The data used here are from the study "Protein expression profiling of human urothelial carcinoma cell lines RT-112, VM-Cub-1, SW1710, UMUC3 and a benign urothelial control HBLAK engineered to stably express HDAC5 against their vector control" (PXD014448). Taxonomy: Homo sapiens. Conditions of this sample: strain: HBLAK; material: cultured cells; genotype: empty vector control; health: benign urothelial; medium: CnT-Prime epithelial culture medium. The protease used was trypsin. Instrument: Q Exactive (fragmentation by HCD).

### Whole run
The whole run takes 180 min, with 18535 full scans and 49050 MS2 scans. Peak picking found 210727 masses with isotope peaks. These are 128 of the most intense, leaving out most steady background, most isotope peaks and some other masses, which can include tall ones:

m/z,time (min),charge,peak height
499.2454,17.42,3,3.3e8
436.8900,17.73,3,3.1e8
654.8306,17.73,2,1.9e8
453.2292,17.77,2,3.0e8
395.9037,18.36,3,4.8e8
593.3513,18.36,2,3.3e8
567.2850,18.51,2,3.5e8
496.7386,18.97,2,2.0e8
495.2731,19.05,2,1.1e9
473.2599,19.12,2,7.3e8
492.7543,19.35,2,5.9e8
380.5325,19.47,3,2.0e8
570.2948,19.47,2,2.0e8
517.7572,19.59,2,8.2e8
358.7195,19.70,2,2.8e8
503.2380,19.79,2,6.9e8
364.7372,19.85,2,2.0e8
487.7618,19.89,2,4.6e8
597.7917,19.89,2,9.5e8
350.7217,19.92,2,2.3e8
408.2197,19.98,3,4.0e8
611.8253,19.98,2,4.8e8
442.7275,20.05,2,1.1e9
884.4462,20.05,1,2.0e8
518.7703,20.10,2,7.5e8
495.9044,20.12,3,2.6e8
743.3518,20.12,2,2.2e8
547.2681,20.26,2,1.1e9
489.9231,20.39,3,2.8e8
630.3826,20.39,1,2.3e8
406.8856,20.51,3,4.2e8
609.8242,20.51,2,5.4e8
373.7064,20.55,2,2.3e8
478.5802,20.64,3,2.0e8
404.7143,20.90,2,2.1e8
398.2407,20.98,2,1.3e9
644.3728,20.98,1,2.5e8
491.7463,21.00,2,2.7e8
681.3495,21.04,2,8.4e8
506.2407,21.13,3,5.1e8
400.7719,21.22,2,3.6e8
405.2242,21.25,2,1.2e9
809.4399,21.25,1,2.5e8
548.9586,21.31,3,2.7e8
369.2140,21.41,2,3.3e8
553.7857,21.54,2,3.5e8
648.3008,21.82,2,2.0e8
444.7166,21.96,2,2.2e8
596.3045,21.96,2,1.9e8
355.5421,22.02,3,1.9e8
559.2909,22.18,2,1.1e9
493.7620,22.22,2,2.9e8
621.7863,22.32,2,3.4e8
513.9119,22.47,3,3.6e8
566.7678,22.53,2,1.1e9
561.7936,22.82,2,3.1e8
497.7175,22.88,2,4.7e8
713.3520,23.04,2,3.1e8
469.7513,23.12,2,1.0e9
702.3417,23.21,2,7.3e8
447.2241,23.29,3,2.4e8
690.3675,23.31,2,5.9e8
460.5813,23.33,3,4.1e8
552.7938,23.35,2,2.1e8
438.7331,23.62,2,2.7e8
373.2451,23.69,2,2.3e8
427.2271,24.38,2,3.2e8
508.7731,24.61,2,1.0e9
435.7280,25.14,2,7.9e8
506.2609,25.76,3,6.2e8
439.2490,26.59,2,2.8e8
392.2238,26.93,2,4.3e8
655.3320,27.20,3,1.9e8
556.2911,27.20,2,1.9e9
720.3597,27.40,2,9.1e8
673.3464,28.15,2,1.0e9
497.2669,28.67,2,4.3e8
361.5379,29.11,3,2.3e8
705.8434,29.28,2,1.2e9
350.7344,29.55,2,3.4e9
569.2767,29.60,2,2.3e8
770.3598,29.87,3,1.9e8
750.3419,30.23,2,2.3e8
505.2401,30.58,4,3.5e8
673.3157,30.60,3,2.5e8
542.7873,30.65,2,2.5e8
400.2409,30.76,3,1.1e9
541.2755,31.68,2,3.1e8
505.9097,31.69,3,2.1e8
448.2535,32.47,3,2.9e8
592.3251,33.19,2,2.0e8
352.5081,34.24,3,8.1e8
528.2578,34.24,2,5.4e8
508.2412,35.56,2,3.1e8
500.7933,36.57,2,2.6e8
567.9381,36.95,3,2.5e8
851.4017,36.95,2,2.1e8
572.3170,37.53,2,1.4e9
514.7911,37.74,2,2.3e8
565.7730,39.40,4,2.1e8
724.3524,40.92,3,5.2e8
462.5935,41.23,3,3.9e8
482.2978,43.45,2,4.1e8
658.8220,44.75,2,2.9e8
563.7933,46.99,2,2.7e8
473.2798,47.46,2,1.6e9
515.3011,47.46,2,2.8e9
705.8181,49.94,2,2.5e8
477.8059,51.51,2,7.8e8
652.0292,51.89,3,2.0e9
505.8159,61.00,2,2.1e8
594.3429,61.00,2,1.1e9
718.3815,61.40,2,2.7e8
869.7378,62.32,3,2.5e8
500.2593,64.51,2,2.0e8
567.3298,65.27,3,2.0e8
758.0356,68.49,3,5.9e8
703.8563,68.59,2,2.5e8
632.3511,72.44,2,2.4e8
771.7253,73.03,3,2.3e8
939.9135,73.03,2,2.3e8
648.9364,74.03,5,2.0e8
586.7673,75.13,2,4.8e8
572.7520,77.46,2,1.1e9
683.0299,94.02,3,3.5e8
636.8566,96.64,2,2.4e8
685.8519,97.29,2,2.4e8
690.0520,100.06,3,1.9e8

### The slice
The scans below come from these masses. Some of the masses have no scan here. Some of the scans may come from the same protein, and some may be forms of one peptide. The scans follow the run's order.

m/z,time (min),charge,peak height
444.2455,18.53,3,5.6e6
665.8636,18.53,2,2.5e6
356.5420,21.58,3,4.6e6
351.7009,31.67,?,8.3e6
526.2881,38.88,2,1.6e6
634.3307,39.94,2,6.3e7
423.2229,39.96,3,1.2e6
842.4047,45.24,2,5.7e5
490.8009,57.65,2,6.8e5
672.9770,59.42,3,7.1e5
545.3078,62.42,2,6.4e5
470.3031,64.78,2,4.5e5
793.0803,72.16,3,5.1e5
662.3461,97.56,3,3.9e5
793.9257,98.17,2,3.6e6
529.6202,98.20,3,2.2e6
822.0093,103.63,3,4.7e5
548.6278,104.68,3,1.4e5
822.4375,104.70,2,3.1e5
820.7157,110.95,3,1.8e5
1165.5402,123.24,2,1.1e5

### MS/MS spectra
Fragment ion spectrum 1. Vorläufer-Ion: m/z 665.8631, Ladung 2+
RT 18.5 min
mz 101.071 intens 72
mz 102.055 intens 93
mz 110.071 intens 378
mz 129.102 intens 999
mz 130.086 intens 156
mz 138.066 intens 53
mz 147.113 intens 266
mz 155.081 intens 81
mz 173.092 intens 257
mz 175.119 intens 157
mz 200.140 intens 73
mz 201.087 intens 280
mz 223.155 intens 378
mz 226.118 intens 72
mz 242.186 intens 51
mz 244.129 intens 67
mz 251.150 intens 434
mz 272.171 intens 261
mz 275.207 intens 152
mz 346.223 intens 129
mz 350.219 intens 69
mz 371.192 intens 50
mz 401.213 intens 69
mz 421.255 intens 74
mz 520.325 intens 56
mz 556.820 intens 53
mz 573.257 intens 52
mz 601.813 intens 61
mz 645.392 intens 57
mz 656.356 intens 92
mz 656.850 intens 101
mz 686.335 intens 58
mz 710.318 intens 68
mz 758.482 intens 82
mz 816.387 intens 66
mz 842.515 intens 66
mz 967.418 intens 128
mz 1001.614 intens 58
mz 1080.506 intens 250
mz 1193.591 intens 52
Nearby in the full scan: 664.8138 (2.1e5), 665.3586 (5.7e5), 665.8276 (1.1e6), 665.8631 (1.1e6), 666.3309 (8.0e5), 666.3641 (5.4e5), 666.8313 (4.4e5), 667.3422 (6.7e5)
Interpreted peaks: Q immonium 101.071; E immonium 102.055; y(1)-H2O 129.102; y(1)-NH3 130.086; y(1) 147.113; a(2) 173.092; b(2) 201.087; y(2) 275.207; internal LEQ 371.192; y(9)-H2O(2+) 556.820; b(5) 573.257; y(5) 645.392; b(6) 686.335; y(6) 758.482
Top candidate: AEEDKLEQIKK
How sure: secure, 99%
From: Prolyl 4-hydroxylase subunit alpha-1 (P4HA1, P13674)
Likely also present: HLLGAEHGDEPR, charge 2, m/z 665.83; its peaks: y(1) 175.119; b(2) 251.150; y(2) 272.171; y(3) 401.213; b(4) 421.255; y(6) 710.318; y(9) 967.418; y(10) 1080.506; y(11) 1193.591

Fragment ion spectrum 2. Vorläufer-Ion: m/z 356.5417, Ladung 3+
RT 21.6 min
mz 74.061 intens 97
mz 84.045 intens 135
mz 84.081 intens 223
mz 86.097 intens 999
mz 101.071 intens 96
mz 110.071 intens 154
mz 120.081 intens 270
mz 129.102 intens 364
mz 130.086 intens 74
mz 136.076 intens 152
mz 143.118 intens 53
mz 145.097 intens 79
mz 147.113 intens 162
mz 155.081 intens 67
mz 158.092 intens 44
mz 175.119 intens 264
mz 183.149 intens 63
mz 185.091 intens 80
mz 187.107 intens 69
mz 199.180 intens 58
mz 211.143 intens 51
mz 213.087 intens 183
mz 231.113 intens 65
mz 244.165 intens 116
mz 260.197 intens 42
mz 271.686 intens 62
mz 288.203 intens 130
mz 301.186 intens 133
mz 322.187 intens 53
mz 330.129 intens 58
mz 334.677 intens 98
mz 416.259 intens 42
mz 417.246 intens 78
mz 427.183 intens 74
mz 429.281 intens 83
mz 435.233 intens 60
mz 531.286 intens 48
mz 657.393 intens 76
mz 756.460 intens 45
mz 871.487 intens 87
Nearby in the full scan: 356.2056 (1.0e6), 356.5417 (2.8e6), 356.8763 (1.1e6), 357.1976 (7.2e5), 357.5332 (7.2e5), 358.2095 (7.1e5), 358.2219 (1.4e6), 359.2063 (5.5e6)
Interpreted peaks: y(1)(2+) 74.061; K-NH3 immonium 84.081; L/I immonium 86.097; y(1)-H2O 129.102; y(1)-NH3 130.086; y(1) 147.113; y(2) 244.165; y(5)(2+) 271.686; y(3) 301.186; internal DVD 330.129; internal PDVD 427.183; y(4) 429.281; y(6) 657.393; y(7) 756.460; y(8) 871.487
Top candidate: VPDVDIKGPK
How sure: secure, 99%
From: Neuroblast differentiation-associated protein AHNAK (AHNAK, Q09666)

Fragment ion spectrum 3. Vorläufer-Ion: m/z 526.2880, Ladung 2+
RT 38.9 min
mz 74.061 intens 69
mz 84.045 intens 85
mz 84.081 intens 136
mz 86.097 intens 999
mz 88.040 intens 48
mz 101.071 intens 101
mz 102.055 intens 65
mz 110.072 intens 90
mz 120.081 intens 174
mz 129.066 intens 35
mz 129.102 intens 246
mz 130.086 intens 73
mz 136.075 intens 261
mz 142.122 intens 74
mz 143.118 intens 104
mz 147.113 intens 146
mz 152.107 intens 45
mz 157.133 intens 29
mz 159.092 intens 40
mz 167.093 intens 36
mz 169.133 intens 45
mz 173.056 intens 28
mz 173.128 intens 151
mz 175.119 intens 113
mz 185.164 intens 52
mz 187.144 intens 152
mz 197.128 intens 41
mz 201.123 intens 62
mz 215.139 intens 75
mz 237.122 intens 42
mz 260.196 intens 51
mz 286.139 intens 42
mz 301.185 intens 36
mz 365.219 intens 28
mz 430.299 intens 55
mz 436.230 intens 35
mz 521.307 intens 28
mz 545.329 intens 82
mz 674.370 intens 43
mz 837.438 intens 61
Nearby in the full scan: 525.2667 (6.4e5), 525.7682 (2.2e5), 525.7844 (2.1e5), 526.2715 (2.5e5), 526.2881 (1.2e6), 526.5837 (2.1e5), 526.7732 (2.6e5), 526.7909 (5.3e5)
Interpreted peaks: T immonium 74.061; E-H2O immonium 84.045; K-NH3 immonium 84.081; L/I immonium 86.097; E immonium 102.055; y(1)-H2O 129.102; y(1)-NH3 130.086; Y immonium 136.075; y(1) 147.113; internal N[Deamidated]G 173.056; a(2) 187.144; b(2)-H2O 197.128; b(2) 215.139; y(2) 260.196; internal N[Deamidated]GL 286.139; y(4) 430.299; y(5) 545.329; y(6) 674.370; y(7) 837.438
Top candidate: LTYEN[Deamidated]GLLK
How sure: secure, 99%
From: Cation-independent mannose-6-phosphate receptor (IGF2R, P11717)

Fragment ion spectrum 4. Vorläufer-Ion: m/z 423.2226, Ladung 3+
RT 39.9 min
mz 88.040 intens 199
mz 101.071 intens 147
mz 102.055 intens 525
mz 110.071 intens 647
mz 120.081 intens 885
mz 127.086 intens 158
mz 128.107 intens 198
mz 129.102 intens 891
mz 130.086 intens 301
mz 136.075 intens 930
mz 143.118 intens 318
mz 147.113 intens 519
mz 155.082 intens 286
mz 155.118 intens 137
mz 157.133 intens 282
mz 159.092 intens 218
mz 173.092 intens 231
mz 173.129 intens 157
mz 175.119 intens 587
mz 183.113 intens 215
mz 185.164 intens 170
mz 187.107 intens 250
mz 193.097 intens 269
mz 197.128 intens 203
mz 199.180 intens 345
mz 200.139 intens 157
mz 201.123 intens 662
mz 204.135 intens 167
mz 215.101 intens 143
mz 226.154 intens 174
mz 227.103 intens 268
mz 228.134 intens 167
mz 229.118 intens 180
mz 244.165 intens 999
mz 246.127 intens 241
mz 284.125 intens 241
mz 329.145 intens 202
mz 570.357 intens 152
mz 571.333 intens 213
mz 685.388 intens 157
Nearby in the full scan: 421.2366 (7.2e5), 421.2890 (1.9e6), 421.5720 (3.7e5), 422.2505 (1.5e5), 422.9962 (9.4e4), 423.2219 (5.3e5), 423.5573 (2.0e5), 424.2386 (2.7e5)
Interpreted peaks: D immonium 88.040; E immonium 102.055; y(1)-H2O 129.102; y(1)-NH3 130.086; y(1) 147.113; a(2) 173.092; y(2)-H2O 226.154; y(2) 244.165; y(5) 570.357; y(6) 685.388
Top candidate: AEGPEVDVNLPK
How sure: probable, 90%
From: Neuroblast differentiation-associated protein AHNAK (AHNAK, Q09666)

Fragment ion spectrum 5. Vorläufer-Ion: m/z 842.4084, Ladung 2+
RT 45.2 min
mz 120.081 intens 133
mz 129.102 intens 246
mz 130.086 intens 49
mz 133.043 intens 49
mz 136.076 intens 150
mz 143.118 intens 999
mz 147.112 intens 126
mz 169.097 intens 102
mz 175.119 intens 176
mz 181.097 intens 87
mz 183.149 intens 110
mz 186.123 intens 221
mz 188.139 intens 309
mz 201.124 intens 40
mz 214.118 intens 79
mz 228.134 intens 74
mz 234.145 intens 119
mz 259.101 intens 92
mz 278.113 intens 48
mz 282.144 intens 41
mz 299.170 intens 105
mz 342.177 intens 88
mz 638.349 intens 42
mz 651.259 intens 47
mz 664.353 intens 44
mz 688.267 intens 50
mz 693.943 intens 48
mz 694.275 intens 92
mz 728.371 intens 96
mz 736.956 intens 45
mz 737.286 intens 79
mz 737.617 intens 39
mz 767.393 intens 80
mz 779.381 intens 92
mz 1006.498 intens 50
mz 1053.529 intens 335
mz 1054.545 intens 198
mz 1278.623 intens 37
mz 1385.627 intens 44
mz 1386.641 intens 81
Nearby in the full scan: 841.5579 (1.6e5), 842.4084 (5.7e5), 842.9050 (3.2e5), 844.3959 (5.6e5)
Interpreted peaks: y(1)-H2O 129.102; y(1)-NH3 130.086; Y immonium 136.076; a(1) 143.118; y(1) 147.112; y(2) 234.145; b(2)-NH3 282.144; b(2) 299.170; y(6) 664.353; y(7) 779.381; y(9) 1006.498; y(12) 1385.627
Top candidate: [Carbamidomethyl]-LQDTYNLDTDTISK
How sure: outside chance, 35%
From: Prolyl 4-hydroxylase subunit alpha-1 (P4HA1, P13674), if the peptide is right

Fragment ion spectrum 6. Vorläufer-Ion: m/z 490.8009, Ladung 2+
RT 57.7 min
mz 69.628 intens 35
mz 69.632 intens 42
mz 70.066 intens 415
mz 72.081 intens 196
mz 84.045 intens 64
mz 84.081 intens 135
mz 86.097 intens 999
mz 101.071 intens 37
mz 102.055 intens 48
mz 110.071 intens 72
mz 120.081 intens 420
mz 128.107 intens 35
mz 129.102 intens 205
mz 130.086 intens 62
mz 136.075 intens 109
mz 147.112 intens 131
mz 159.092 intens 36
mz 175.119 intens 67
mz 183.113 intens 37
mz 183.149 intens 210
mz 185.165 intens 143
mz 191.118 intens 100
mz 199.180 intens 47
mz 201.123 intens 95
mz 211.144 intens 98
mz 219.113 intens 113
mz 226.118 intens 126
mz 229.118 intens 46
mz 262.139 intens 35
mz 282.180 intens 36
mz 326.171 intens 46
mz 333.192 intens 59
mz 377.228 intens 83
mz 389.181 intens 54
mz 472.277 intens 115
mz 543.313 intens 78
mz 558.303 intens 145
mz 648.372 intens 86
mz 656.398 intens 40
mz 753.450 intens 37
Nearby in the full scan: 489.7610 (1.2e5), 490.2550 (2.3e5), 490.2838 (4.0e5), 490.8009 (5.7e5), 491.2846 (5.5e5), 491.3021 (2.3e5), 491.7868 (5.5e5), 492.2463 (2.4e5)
Interpreted peaks: P immonium 70.066; V immonium 72.081; Q-NH3 immonium 84.045; K-NH3 immonium 84.081; L/I immonium 86.097; Q immonium 101.071; y(1)-H2O 129.102; y(1)-NH3 130.086; y(1) 147.112; W immonium 159.092; internal IP-CO 183.149; a(2) 185.165; internal IP 211.144; internal PQ 226.118; y(2) 333.192; y(4) 558.303
Top candidate: VIPLPQWK
How sure: probable, 90%
From: SAGA-associated factor 29 (SGF29, Q96ES7)

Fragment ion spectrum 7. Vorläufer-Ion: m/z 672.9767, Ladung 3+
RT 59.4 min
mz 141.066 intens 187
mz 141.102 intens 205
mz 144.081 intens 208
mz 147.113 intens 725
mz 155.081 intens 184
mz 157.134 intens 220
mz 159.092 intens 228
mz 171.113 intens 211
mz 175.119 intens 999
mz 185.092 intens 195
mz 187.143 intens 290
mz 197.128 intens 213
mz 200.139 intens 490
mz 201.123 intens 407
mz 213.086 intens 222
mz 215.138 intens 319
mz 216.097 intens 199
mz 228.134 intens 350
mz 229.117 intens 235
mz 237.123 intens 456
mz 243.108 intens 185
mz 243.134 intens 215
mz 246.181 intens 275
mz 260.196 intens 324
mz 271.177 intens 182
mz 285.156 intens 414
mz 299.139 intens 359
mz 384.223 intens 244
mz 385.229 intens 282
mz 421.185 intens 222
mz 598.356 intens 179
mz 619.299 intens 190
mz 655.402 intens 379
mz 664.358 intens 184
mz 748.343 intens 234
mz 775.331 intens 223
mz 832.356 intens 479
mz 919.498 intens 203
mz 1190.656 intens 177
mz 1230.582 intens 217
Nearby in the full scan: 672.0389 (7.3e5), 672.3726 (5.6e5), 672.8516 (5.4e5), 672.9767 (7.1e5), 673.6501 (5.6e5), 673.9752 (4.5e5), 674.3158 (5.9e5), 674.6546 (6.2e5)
Interpreted peaks: y(1) 147.113; a(2) 237.123; y(4) 421.185; y(7) 775.331; y(8) 832.356
Top candidate: TYSVGVC[Carbamidomethyl]TFAVGPEQGGC[Carbamidomethyl]K
How sure: uncertain, 60%
From: Cation-independent mannose-6-phosphate receptor (IGF2R, P11717), if the peptide is right

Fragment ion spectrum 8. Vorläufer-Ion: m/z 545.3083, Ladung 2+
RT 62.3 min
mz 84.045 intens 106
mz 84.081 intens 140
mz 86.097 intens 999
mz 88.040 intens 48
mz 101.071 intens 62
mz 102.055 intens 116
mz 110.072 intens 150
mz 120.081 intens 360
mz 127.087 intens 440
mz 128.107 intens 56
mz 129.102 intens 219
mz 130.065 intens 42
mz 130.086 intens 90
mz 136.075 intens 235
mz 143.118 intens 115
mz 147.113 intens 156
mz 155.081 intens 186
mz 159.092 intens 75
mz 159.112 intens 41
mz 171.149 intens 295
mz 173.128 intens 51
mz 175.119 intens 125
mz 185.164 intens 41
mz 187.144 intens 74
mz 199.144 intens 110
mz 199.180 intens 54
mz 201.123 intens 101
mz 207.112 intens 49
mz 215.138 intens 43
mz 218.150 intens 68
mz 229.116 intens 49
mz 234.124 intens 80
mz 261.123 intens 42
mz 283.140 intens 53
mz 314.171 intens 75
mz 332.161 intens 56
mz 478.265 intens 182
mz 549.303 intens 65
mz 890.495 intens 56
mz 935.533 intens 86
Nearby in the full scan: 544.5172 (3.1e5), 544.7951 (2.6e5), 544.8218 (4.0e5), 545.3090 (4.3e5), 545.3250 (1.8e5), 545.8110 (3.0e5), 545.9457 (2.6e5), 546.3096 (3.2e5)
Interpreted peaks: K-NH3 immonium 84.081; L/I immonium 86.097; F immonium 120.081; a(2) 127.087; y(1)-H2O 129.102; y(1)-NH3 130.086; y(1) 147.113; b(2) 155.081; b(3)-H2O 234.124; internal PNA 283.140; y(8) 935.533
Top candidate: GPPNAFFLVK
How sure: uncertain, 60%
From: Transcriptional enhancer factor TEF-5 (TEAD3, Q99594), if the peptide is right

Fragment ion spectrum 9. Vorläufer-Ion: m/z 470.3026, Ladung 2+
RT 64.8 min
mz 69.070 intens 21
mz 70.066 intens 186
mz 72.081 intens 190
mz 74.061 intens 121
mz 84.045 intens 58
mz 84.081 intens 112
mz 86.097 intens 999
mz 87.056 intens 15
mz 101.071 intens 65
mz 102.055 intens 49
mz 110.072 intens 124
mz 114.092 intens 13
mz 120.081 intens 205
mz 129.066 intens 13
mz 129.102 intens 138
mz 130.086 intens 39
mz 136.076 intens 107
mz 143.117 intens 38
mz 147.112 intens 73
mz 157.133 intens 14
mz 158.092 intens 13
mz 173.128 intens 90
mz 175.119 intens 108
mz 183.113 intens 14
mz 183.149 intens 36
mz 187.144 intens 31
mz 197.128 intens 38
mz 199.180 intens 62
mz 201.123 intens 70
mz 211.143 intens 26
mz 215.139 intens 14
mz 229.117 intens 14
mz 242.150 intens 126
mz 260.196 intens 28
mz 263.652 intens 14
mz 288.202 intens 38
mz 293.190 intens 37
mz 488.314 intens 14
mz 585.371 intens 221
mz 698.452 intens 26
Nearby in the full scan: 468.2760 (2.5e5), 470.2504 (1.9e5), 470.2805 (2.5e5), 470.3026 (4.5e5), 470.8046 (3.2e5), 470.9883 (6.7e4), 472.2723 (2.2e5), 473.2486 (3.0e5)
Interpreted peaks: P immonium 70.066; L/I immonium 86.097; a(2) 101.071; b(2) 129.066; y(1)-NH3 158.092; internal LS-CO 173.128; y(1) 175.119; internal LS-H2O 183.113; internal LP-CO 183.149; internal LS 201.123; internal LP 211.143; b(3) 242.150; y(2) 288.202; y(5)(2+) 293.190; y(4) 488.314; y(5) 585.371; y(6) 698.452
Top candidate: GALLPLSIR
How sure: secure, 99%
From: Exocyst complex component 2 (EXOC2, Q96KP1)

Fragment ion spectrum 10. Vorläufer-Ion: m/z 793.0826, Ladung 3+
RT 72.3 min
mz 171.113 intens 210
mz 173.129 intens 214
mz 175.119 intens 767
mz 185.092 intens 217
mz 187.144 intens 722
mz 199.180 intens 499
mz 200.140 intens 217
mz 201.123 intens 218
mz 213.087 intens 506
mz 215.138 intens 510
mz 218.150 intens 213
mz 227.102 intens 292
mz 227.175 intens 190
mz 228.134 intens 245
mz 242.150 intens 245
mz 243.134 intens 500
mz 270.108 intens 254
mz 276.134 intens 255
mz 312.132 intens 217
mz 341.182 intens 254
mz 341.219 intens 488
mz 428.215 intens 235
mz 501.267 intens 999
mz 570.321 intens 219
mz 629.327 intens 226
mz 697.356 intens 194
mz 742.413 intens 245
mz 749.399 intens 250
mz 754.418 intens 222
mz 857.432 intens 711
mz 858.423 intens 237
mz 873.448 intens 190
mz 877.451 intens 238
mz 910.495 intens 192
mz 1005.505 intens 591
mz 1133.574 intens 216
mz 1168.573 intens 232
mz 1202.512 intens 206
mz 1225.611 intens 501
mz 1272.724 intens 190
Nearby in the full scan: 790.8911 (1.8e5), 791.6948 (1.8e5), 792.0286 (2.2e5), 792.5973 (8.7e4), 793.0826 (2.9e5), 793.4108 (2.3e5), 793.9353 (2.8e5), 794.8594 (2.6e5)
Interpreted peaks: b(1) 171.113; y(2)-H2O 200.140; y(2)-NH3 201.123; y(2) 218.150; internal GPD 270.108; internal PSVG 341.182; y(5) 501.267; b(5) 570.321; y(6) 629.327; y(7) 742.413; b(7) 754.418; y(8) 857.432; b(9) 910.495; y(11) 1168.573; y(12) 1225.611
Top candidate: [Carbamidomethyl]-IKGDVPSVGLEGPDVDLQGPEAK
How sure: favoured, 70%
Other contenders: IK[Carbamidomethyl]GDVPSVGLEGPDVDLQGPEAK [outside chance, 5%]
The doubt is over which residue is modified.
From: Neuroblast differentiation-associated protein AHNAK (AHNAK, Q09666), if the peptide is right

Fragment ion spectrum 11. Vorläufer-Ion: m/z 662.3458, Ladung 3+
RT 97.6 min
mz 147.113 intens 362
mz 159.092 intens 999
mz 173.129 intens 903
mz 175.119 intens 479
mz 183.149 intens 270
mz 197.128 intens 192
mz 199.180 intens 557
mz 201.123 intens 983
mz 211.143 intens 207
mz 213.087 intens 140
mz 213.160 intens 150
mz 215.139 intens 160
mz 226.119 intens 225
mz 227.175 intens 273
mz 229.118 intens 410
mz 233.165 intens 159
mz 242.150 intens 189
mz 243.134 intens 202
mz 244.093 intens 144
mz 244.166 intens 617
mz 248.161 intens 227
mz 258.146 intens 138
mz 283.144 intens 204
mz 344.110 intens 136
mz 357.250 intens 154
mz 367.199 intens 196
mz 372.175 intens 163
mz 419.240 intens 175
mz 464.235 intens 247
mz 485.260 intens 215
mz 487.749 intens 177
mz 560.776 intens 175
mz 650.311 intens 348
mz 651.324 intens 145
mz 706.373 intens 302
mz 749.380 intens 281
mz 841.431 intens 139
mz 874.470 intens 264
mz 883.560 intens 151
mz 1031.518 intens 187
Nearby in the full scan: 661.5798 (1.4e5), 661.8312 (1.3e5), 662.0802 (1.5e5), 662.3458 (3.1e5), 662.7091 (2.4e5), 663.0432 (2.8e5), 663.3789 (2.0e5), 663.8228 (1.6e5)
Interpreted peaks: y(1) 147.113; W immonium 159.092; a(2) 199.180; b(2) 227.175; y(2) 248.161; internal IEE 372.175; y(4) 464.235; b(4) 485.260; y(8)(2+) 487.749; y(5) 650.311; y(6) 749.380; b(7) 841.431; y(9) 1031.518
Top candidate: IIEELQDLGPQVWSETK
How sure: secure, 99%
From: Protein OS-9 (OS9, Q13438)

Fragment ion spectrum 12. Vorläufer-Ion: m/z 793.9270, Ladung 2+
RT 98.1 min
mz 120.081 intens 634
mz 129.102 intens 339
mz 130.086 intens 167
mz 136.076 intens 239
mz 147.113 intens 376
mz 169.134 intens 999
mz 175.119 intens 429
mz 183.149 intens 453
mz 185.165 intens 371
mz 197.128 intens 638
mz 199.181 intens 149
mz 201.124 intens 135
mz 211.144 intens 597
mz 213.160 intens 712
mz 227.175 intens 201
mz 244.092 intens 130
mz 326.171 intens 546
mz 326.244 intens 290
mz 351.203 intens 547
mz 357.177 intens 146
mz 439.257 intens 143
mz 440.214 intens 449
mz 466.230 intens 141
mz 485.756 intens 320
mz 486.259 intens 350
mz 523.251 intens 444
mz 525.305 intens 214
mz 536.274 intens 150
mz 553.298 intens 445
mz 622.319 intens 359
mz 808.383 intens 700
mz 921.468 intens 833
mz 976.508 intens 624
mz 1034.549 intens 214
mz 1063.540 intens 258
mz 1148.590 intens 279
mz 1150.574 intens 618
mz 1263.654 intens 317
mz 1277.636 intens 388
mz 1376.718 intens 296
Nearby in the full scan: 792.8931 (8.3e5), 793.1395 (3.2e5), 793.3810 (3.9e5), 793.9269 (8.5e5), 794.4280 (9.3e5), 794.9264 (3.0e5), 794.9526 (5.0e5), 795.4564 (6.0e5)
Interpreted peaks: F immonium 120.081; y(1)-H2O 129.102; y(1)-NH3 130.086; y(1) 147.113; internal PV-CO 169.134; a(2) 183.149; internal PV 197.128; internal IL-CO 199.181; b(2) 211.144; internal IL 227.175; internal EN 244.092; internal PVE 326.171; y(3) 351.203; internal ENI 357.177; b(4) 439.257; internal PVEN 440.214; y(4) 466.230; y(5) 523.251; a(5) 525.305; b(5)-NH3 536.274; b(5) 553.298; y(6) 622.319; y(8) 808.383; y(9) 921.468; y(10) 1034.549; y(11) 1148.590; y(12) 1277.636
Top candidate: IPVENILGEVGDGFK
How sure: secure, 99%
From: Complex I assembly factor ACAD9, mitochondrial (ACAD9, Q9H845)

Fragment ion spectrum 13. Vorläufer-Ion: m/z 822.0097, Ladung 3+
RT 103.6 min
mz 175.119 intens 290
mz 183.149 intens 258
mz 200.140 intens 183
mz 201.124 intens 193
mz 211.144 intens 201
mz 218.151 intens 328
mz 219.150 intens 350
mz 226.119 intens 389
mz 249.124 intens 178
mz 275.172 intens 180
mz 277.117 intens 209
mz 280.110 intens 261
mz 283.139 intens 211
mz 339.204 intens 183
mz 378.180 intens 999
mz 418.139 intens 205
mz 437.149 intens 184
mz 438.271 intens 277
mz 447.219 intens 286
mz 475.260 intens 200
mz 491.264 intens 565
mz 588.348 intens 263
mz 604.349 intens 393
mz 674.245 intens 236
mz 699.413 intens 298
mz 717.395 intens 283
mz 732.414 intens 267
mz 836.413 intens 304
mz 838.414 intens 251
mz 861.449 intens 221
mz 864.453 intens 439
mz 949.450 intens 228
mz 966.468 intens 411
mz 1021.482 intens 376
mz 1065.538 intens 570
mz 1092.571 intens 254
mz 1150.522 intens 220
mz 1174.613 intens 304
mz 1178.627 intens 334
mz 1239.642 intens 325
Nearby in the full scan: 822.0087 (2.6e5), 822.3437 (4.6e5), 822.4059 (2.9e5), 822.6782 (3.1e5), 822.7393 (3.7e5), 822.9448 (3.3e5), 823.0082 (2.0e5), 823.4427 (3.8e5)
Interpreted peaks: y(2)-H2O 200.140; y(2)-NH3 201.124; y(2) 218.151; b(5)(2+) 280.110; y(3) 378.180; internal C[Carbamidomethyl]EQ 418.139; internal C[Carbamidomethyl]FE 437.149; y(4) 491.264; y(5) 604.349; b(6) 674.245; y(6) 732.414; y(7) 861.449; y(8) 1021.482; y(9) 1150.522
Top candidate: C[Pyro-carbamidomethyl]KESADFWC[Carbamidomethyl]FEC[Carbamidomethyl]EQLLC[Carbamidomethyl]AK
How sure: favoured, 70%
From: Protein PML (PML, P29590), if the peptide is right

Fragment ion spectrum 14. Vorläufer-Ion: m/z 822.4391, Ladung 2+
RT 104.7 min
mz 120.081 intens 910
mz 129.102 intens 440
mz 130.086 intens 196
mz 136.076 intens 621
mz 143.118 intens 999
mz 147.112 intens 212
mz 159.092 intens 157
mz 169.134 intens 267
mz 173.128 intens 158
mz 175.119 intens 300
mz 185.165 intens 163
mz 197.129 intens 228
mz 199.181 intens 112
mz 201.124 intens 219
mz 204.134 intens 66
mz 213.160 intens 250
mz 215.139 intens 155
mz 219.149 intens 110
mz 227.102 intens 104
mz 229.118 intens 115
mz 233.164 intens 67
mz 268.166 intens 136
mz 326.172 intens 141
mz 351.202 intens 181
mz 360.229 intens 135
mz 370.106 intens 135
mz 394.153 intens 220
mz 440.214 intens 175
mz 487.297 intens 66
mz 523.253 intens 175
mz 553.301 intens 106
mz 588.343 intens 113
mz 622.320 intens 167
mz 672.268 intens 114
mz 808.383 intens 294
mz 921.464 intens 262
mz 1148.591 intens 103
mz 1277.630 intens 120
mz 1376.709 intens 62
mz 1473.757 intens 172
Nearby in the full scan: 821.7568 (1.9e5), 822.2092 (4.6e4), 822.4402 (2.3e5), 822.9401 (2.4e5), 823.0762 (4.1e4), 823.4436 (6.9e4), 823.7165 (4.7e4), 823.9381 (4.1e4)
Against scan 12, this peptide measures about 57.02 Da heavier. The peaks in common include scan 12's y(1), y(3), y(5), y(6), y(8), y(9), y(11) and y(12). Moved by the same mass: that scan's b(2) to 268.166.
Interpreted peaks: F immonium 120.081; y(1)-H2O 129.102; y(1)-NH3 130.086; a(1) 143.118; y(1) 147.112; internal PV-CO 169.134; internal PV 197.129; internal VE-CO 201.124; internal VE 229.118; b(2) 268.166; internal PVE 326.172; y(3) 351.202; internal PVEN 440.214; y(5) 523.253; internal PVENI 553.301; y(6) 622.320; y(8) 808.383; y(9) 921.464; y(11) 1148.591; y(12) 1277.630; y(13) 1376.709; y(14) 1473.757
Top candidate: [Carbamidomethyl]-IPVENILGEVGDGFK
How sure: probable, 85%
From: Complex I assembly factor ACAD9, mitochondrial (ACAD9, Q9H845)

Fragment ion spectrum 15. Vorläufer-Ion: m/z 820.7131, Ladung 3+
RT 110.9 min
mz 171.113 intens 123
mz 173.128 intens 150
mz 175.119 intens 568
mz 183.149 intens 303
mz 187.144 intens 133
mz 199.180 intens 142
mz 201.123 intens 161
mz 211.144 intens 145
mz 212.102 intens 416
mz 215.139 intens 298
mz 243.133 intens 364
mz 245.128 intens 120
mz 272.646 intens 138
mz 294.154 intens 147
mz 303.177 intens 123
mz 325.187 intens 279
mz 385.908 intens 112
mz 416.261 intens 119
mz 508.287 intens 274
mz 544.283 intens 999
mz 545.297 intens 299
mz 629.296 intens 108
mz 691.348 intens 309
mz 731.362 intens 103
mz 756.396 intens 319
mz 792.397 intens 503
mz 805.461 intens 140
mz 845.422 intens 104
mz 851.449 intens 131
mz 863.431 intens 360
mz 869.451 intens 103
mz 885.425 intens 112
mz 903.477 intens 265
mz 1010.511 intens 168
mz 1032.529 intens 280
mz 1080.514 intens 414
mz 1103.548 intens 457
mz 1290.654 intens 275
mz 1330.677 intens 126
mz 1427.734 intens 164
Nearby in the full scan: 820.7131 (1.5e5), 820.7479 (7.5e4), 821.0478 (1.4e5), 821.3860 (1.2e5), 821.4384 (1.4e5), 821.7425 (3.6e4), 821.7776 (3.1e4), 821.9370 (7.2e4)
Interpreted peaks: y(1) 175.119; a(2) 215.139; b(2) 243.133; y(5)(2+) 272.646; y(5) 544.283; y(6) 691.348; y(7) 792.397; y(8)-H2O 845.422; y(8) 863.431; b(8) 885.425; y(9) 1010.511
Top candidate: LELEDEGVYIC[Carbamidomethyl]EFATFPTGNR
How sure: probable, 90%
From: Nectin-1 (NECTIN1, Q15223)

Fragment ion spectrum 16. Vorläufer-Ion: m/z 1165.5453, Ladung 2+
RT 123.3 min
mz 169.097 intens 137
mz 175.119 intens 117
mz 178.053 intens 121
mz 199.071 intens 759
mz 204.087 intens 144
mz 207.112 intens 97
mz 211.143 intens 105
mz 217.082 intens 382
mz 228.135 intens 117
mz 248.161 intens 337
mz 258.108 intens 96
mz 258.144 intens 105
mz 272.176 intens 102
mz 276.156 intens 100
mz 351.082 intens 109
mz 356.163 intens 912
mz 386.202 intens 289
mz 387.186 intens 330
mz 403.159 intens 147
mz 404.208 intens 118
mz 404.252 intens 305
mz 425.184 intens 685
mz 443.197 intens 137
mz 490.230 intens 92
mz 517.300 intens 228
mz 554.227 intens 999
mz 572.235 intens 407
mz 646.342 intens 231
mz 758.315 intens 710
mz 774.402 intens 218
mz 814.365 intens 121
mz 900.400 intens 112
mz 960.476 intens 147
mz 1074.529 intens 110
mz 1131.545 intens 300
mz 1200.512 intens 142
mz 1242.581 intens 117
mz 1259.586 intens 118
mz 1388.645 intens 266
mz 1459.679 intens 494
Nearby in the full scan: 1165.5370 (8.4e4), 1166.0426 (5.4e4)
Interpreted peaks: internal SE-H2O 199.071; internal SE 217.082; internal EQ 258.108; y(2)-H2O 258.144; y(2) 276.156; b(3) 356.163; y(3)-H2O 386.202; y(3)-NH3 387.186; internal SEW 403.159; y(3) 404.208; b(4)-H2O 425.184; b(4) 443.197; y(4) 517.300; b(5)-H2O 554.227; b(5) 572.235; y(5) 646.342; b(6) 758.315; y(6) 774.402; y(7) 960.476; y(8) 1074.529; y(9) 1131.545; y(10)-NH3 1242.581; y(10) 1259.586; y(11) 1388.645; y(12) 1459.679
Top candidate: C[Pyro-carbamidomethyl]IVSEWIAEQGNWQEIQEK
How sure: favoured, 70%
From: Prostaglandin F2 receptor negative regulator (PTGFRN, Q9P2B2), if the peptide is right

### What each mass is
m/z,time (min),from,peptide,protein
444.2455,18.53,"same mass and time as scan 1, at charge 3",AEEDKLEQIKK,P4HA1
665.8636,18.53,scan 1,AEEDKLEQIKK,P4HA1
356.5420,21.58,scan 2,VPDVDIKGPK,AHNAK
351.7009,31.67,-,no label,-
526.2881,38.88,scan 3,LTYEN[Deamidated]GLLK,IGF2R
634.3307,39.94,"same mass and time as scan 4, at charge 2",AEGPEVDVNLPK,AHNAK
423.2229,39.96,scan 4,AEGPEVDVNLPK,AHNAK
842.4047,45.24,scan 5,[Carbamidomethyl]-LQDTYNLDTDTISK (only a guess),"P4HA1, if the peptide is right"
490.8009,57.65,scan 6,VIPLPQWK,SGF29
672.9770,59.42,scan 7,TYSVGVC[Carbamidomethyl]TFAVGPEQGGC[Carbamidomethyl]K (uncertain),"IGF2R, if the peptide is right"
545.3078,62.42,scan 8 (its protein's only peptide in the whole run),GPPNAFFLVK (uncertain),"TEAD3, if the peptide is right (rests on one peptide)"
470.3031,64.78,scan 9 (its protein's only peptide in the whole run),GALLPLSIR,EXOC2 (rests on one peptide)
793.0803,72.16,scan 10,[Carbamidomethyl]-IKGDVPSVGLEGPDVDLQGPEAK (uncertain),"AHNAK, if the peptide is right"
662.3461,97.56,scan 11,IIEELQDLGPQVWSETK,OS9
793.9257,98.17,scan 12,IPVENILGEVGDGFK,ACAD9
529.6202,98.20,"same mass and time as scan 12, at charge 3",IPVENILGEVGDGFK,ACAD9
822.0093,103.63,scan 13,C[Pyro-carbamidomethyl]KESADFWC[Carbamidomethyl]FEC[Carbamidomethyl]EQLLC[Carbamidomethyl]AK (uncertain),"PML, if the peptide is right"
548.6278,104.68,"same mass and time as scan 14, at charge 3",[Carbamidomethyl]-IPVENILGEVGDGFK,ACAD9
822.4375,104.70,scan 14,[Carbamidomethyl]-IPVENILGEVGDGFK,ACAD9
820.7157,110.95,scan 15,LELEDEGVYIC[Carbamidomethyl]EFATFPTGNR,NECTIN1
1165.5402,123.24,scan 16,C[Pyro-carbamidomethyl]IVSEWIAEQGNWQEIQEK (uncertain),"PTGFRN, if the peptide is right"

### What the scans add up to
- Scans 2 and 4: 2 peptides of Neuroblast differentiation-associated protein AHNAK (AHNAK, Q09666). These scans cover residues 764-775 and 1354-1363 of its 5890 residues. Scan 10 may belong here too.